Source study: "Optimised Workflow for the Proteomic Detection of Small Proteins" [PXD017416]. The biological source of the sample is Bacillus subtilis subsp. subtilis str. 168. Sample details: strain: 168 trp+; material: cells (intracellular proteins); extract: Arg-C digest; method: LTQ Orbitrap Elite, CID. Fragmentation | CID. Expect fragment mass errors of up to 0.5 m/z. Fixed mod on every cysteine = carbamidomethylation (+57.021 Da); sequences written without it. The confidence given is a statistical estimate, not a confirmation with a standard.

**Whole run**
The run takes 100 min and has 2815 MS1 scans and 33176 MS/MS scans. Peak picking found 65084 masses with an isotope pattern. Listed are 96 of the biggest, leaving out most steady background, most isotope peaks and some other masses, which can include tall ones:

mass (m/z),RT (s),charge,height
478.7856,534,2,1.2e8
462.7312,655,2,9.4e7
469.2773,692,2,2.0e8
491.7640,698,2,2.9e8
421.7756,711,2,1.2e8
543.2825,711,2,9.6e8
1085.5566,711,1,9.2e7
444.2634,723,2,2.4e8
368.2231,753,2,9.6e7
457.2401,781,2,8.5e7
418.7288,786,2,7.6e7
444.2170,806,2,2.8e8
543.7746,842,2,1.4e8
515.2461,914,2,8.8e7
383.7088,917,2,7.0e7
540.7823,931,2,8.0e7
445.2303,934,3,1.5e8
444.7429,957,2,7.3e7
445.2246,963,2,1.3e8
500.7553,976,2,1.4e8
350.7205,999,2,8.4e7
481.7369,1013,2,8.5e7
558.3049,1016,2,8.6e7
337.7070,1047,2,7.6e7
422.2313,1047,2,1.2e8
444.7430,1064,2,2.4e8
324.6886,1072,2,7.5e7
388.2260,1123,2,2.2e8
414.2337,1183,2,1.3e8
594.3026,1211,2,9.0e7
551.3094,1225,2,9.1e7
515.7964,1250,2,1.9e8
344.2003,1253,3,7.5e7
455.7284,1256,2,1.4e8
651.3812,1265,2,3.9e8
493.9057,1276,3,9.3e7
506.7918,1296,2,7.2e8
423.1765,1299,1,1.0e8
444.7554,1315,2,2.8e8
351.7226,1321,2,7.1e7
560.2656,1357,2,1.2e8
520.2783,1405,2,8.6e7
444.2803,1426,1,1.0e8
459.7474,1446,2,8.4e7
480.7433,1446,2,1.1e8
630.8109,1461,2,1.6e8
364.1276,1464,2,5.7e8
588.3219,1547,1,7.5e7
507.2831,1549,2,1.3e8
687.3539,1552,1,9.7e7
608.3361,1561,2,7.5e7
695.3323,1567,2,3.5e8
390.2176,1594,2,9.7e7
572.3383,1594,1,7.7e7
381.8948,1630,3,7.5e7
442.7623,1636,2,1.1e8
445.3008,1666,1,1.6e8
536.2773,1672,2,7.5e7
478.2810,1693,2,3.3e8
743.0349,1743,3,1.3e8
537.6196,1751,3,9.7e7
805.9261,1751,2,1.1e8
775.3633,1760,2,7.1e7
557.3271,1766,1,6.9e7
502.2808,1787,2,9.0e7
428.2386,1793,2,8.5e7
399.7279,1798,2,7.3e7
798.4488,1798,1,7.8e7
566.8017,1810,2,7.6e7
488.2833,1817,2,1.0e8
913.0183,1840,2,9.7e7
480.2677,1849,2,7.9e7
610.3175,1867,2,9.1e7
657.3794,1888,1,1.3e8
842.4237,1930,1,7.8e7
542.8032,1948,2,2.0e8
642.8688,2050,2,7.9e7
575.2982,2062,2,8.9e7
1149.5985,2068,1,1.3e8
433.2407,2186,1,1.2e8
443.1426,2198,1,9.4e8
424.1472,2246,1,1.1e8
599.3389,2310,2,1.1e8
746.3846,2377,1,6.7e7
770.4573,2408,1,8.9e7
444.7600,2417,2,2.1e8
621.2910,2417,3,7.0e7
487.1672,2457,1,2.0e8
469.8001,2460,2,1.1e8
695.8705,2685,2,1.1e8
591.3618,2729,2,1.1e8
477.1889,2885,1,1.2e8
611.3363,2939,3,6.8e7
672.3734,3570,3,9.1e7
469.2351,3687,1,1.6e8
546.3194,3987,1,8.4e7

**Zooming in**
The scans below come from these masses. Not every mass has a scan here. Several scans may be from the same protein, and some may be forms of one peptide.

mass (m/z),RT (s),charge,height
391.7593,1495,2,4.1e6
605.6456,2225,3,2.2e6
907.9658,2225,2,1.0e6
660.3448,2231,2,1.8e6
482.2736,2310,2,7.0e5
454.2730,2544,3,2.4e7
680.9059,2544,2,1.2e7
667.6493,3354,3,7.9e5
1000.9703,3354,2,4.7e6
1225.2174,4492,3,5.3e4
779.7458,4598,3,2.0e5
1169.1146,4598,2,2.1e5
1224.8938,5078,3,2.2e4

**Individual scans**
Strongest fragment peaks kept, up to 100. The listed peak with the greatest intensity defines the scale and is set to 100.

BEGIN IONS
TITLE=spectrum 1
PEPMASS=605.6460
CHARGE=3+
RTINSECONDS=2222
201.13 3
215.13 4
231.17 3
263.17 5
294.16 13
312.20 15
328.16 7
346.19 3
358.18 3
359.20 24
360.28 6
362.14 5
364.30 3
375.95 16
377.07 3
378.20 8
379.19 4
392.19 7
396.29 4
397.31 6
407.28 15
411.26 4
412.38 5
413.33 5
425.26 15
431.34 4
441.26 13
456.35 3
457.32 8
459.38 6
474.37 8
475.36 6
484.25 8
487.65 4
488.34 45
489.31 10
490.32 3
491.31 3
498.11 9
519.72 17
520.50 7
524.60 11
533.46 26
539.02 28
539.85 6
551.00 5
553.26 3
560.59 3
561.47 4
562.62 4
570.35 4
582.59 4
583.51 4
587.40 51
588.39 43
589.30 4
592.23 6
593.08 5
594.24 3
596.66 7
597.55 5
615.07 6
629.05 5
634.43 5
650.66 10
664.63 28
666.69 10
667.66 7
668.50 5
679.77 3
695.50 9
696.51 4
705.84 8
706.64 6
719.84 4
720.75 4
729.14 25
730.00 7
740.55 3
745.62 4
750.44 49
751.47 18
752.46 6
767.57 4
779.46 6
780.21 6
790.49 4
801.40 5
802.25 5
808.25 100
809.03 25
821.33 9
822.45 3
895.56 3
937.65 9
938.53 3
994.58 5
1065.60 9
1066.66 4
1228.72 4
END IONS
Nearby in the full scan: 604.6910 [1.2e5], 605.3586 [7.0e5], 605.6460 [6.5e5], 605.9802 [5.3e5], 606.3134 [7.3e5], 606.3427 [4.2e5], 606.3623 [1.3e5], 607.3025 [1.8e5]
Best hit: SIGPEPWKVAYVEPSR (prob. 99%)
Fragment assignments:
- b2, 201.13
- y5++, 294.16
- y3, 359.20
- y3 13C, 360.28
- y6++, 375.95
- b5, 484.25
- y4, 488.34
- y4 13C, 489.31
- b9++, 498.11
- b10-H2O++ or y9++, 524.60
- b10++, 533.46
- y14+++, 539.02
- y5-NH3, 570.35
- y5, 587.40
- b12++, 664.63
- y11++, 666.69
- b13++, 729.14
- y6, 750.44
- y6 13C, 751.47
- y13++, 779.46
- y14++, 808.25
- y7 or b15++, 821.33
- b8, 895.56
- b9, 994.58
- b10, 1065.60
- b10 13C, 1066.66
- b11, 1228.72

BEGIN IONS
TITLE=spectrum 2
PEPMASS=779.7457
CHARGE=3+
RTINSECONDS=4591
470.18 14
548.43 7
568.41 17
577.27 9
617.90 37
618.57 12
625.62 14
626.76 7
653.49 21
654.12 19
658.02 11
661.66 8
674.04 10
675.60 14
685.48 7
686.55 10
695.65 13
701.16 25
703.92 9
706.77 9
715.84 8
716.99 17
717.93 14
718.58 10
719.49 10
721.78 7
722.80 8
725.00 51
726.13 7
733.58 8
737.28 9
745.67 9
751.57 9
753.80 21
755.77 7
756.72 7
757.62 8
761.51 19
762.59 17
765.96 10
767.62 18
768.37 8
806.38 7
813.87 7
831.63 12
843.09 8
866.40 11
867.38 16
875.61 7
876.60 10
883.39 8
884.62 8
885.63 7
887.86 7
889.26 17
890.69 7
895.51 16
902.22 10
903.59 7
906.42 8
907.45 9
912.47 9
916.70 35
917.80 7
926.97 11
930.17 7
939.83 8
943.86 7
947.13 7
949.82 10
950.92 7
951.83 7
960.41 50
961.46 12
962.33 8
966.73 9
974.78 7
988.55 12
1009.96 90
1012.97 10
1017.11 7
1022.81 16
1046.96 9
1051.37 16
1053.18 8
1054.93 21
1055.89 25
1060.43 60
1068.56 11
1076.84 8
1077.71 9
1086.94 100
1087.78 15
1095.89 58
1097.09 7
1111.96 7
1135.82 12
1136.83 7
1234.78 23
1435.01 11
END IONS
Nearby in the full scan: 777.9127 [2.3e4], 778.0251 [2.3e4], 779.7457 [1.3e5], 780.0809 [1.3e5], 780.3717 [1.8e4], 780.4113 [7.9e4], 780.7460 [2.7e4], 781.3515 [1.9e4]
Best hit: VPTPNVSLVDLVAELNQEVTAE (prob. 90%)
Fragment assignments:
- y5, 548.43
- b11++, 568.41
- b12++, 617.90
- b13++, 653.49
- b16++, 831.63
- b17++, 895.51
- y8, 903.59
- b9, 907.45
- b18++, 960.41
- b19++, 1009.96
- b20++, 1060.43
- b21-H2O++, 1086.94
- b21++, 1095.89
- b11, 1135.82
- b11 13C, 1136.83
- b12, 1234.78

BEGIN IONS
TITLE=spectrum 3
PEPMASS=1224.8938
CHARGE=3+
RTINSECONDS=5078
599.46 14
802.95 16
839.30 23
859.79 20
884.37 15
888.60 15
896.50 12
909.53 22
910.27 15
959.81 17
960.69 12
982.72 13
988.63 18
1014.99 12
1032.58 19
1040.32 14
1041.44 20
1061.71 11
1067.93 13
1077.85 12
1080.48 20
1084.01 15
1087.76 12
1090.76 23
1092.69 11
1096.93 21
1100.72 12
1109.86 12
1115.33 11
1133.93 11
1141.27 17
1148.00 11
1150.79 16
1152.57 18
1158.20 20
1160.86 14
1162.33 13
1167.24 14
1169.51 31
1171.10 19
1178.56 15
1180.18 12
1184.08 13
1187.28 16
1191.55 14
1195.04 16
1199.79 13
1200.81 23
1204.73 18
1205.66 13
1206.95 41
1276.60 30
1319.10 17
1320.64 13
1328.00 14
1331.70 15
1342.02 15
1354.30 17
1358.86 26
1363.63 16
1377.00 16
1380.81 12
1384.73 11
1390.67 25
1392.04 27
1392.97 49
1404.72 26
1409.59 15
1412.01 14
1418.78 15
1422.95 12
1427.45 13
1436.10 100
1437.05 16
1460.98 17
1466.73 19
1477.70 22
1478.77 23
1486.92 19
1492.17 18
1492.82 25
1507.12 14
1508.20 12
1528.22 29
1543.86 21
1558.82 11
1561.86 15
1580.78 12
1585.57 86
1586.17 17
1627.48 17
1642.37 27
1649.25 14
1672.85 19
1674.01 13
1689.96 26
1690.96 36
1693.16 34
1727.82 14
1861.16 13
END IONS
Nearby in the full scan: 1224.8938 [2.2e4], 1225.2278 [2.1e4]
Best hit: unidentified

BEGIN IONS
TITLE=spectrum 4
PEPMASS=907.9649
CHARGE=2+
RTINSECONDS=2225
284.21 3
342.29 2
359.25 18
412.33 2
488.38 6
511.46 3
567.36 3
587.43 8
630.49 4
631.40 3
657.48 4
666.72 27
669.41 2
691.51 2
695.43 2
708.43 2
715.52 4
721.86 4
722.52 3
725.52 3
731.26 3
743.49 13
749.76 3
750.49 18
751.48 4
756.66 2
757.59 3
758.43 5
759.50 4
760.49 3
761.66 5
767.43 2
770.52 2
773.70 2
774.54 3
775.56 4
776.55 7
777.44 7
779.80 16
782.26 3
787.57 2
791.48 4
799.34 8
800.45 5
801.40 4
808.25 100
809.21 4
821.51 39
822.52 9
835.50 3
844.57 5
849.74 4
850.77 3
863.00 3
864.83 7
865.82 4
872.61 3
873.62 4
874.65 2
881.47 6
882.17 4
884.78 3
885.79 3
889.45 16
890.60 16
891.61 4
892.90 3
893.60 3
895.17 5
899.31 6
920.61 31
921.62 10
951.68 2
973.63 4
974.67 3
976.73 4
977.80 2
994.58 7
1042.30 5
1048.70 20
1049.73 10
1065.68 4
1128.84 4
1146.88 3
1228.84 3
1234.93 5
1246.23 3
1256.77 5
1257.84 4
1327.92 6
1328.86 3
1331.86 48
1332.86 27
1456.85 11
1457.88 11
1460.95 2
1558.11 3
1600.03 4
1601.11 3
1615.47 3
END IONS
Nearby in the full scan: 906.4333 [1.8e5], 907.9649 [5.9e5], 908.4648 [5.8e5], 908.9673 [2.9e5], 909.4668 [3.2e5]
The same neutral mass as scan 1, in a different charge state and at about the same time. Recurring here: scan 1's b11, y3, y4, y5, y6, y11++, y13++ and y14++.
Best hit: SIGPEPWKVAYVEPSR (prob. 90%)
Fragment assignments:
- y3-NH3, 342.29
- y3, 359.25
- y4, 488.38
- y5, 587.43
- y11++, 666.72
- y6, 750.49
- y6 13C, 751.48
- b7, 767.43
- y13++, 779.80
- y14++, 808.25
- y7, 821.51
- y7 13C, 822.52
- y8, 920.61
- y8 13C, 921.62
- b9-H2O, 976.73
- b9-H2O 13C, 977.80
- b9, 994.58
- y9, 1048.70
- y9 13C, 1049.73
- b10, 1065.68
- b11, 1228.84
- b12, 1327.92
- b12 13C, 1328.86
- y11, 1331.86
- y11 13C, 1332.86
- b13, 1456.85
- b13 13C, 1457.88
- y12, 1460.95

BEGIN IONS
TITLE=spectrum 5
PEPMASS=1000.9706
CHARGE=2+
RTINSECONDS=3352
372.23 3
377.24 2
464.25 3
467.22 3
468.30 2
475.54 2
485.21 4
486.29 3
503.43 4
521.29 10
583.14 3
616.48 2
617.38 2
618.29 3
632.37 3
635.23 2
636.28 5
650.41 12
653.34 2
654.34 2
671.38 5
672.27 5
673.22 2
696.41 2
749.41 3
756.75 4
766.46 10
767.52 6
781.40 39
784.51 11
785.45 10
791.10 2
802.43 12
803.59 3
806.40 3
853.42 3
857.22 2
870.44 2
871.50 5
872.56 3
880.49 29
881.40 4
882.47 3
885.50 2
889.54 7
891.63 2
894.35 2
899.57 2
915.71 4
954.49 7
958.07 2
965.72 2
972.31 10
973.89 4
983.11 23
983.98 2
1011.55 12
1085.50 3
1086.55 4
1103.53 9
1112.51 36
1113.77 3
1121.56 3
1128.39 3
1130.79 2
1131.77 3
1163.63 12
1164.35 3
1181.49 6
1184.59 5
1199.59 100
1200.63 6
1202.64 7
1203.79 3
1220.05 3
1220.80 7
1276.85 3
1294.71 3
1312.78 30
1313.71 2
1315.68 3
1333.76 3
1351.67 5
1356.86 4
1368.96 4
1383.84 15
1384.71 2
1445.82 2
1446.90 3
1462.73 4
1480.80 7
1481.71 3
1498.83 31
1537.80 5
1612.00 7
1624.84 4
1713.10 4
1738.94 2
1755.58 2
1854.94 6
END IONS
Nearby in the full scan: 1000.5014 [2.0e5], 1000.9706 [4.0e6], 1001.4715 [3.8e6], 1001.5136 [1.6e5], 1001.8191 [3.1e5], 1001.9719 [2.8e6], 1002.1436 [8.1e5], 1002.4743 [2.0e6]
Best hit: NSSTIDALSTMVMEGSMVK (prob. 99%)
Fragment assignments:
- b4-H2O, 372.23
- y3, 377.24
- y4, 464.25
- b5-H2O, 485.21
- y5, 521.29
- b6, 618.29
- y6-H2O, 632.37
- y6, 650.41
- b7-H2O, 671.38
- b7-NH3, 672.27
- b7-NH3 13C, 673.22
- y7, 781.40
- b8-H2O, 784.51
- b8, 802.43
- b8 13C, 803.59
- b9-H2O, 871.50
- y8, 880.49
- y8 13C, 881.40
- b9, 889.54
- b10-H2O, 972.31
- y9, 1011.55
- b11-H2O, 1103.53
- y10, 1112.51
- b11, 1121.56
- y11, 1199.59
- y11 13C, 1200.63
- b12-H2O, 1202.64
- b12-H2O 13C, 1203.79
- b12, 1220.80
- y12-H2O, 1294.71
- y12, 1312.78
- y12 13C, 1313.71
- b13-H2O, 1333.76
- b13, 1351.67
- y13, 1383.84
- y13 13C, 1384.71
- b14-H2O, 1462.73
- y14, 1498.83
- b15, 1537.80
- y15, 1612.00
- b16, 1624.84
- b17-NH3, 1738.94
- b18, 1854.94

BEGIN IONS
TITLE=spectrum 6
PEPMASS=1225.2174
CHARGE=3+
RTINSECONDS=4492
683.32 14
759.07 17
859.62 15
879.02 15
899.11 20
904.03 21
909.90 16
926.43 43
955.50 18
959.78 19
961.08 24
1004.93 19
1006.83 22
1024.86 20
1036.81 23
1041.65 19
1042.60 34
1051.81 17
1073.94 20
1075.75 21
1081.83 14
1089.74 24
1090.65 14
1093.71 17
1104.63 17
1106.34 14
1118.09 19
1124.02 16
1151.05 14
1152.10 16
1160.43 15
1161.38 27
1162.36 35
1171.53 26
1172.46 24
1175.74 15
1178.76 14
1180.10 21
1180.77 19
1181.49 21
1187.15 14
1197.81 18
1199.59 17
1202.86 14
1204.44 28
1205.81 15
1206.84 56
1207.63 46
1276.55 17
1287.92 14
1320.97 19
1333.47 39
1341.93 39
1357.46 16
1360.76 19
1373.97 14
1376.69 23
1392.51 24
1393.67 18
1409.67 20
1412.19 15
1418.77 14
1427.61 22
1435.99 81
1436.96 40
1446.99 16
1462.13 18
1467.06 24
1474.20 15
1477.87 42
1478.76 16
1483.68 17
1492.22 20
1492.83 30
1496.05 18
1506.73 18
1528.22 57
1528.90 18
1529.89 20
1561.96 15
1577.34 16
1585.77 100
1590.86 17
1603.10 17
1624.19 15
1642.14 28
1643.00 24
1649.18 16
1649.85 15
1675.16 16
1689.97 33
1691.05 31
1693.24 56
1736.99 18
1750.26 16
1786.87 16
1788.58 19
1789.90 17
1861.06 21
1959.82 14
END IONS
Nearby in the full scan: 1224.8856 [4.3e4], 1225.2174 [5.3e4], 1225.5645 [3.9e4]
Best hit: N(+0.98)SSTIDALSTMVMEGSMVKVISWYDN(+0.98)ESGYSNR (prob. 55%); else NSSTIDALSTMVMEGSMVKVISWYDN(+0.98)ESGYSNR selected as M+1 (prob. 25%)
Fragment assignments under the best match:
- y6, 683.32
- b17++, 879.02
- y16++, 959.78
- y22++, 1276.55
- y23++, 1341.93
- y25++, 1435.99
- y26++, 1492.83
- y27++, 1528.22
- y28++, 1585.77
- b30++, 1649.85
- b31++ or y30++, 1693.24
- b32++, 1750.26

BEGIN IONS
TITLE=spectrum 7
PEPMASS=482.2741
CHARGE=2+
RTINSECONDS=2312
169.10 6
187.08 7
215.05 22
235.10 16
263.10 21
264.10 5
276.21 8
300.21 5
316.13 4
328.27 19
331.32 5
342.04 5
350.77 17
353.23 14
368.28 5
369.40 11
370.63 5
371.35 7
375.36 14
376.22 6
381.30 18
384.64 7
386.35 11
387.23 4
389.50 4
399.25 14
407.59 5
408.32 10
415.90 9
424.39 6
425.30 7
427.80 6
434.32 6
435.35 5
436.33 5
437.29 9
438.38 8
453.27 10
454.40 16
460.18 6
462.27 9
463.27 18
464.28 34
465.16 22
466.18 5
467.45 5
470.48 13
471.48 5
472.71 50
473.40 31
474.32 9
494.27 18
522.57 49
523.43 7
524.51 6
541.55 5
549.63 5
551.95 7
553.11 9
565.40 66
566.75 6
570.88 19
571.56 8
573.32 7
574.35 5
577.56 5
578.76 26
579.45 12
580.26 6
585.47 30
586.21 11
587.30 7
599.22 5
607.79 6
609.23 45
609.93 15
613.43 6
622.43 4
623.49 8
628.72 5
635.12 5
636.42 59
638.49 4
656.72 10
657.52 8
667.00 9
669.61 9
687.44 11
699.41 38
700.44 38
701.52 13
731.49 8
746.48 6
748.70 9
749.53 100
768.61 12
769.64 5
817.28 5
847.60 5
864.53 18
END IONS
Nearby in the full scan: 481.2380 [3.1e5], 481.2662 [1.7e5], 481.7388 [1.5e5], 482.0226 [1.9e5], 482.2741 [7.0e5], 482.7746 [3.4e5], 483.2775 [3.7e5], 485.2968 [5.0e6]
Best hit: VDLAAYIAK (prob. 99%)
Fragment assignments:
- a2, 187.08
- b2, 215.05
- a3, 300.21
- b3, 328.27
- y3, 331.32
- y7++, 375.36
- b4-H2O, 381.30
- b4, 399.25
- precursor-H2O++, 473.40
- y4, 494.27
- y5, 565.40
- y6, 636.42
- y7-H2O, 731.49
- b7, 746.48
- y7, 749.53
- y8, 864.53

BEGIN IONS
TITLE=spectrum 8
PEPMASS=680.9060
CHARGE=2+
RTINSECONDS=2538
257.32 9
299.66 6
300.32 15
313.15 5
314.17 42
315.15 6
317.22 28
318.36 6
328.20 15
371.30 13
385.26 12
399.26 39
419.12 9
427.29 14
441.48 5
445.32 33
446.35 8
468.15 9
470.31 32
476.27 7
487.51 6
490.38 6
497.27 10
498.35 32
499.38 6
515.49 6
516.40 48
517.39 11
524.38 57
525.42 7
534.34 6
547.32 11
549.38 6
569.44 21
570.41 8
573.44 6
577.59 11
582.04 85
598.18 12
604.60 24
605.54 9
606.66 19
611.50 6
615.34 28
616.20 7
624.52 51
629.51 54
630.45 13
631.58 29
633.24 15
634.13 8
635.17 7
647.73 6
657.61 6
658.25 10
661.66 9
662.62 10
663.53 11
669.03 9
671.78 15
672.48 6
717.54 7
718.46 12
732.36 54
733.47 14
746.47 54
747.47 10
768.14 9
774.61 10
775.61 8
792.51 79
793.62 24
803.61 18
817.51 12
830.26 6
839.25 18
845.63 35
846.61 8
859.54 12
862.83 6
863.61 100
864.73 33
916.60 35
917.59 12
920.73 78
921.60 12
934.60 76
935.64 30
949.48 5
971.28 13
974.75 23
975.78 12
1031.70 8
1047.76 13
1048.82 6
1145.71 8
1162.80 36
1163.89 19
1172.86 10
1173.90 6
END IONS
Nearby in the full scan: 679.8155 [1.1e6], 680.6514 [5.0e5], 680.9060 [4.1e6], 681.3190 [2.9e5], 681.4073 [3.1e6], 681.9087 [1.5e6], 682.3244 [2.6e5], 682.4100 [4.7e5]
Best hit: VVDLAAYIAKKGL (prob. 90%)
Fragment assignments:
- b3, 314.17
- y3, 317.22
- a4, 399.26
- b4, 427.29
- y4, 445.32
- y4 13C, 446.35
- a5, 470.31
- b5, 498.35
- y5, 516.40
- y5 13C, 517.39
- y10++, 524.38
- b6, 569.44
- b6 13C, 570.41
- y11++, 582.04
- y6-H2O, 611.50
- y6, 629.51
- y6 13C, 630.45
- y12++, 631.58
- b7, 732.36
- b7 13C, 733.47
- y7, 792.51
- y7 13C, 793.62
- a8, 817.51
- b8, 845.63
- b8 13C, 846.61
- y8, 863.61
- y8 13C, 864.73
- b9, 916.60
- y9, 934.60
- y9 13C, 935.64
- y10, 1047.76
- y10 13C, 1048.82
- y11-NH3, 1145.71
- y11, 1162.80
- y11 13C, 1163.89
- b11, 1172.86
- b11 13C, 1173.90

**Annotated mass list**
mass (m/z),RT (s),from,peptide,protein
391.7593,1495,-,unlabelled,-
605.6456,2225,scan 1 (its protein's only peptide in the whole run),SIGPEPWKVAYVEPSR,glyQ (rests on one peptide)
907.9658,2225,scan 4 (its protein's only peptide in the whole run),SIGPEPWKVAYVEPSR,glyQ (rests on one peptide)
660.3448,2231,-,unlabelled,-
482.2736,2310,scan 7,VDLAAYIAK,gapA
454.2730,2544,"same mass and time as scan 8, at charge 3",VVDLAAYIAKKGL,gapA
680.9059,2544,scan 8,VVDLAAYIAKKGL,gapA
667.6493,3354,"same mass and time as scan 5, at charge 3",NSSTIDALSTMVMEGSMVK,gapA
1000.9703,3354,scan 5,NSSTIDALSTMVMEGSMVK,gapA
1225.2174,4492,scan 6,N(+0.98)SSTIDALSTMVMEGSMVKVISWYDN(+0.98)ESGYSNR (uncertain),"gapA, if the peptide is right"
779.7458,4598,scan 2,VPTPNVSLVDLVAELNQEVTAE,gapA
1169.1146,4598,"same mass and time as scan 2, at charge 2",VPTPNVSLVDLVAELNQEVTAE,gapA
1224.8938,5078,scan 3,unlabelled,-

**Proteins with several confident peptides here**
- Scans 2, 5, 7 and 8: 4 peptides of Glyceraldehyde-3-phosphate dehydrogenase 1 (gapA, P09124). These scans cover residues 234-255, 290-308 and 323-335 of its 335 residues. Scan 6 may belong here too.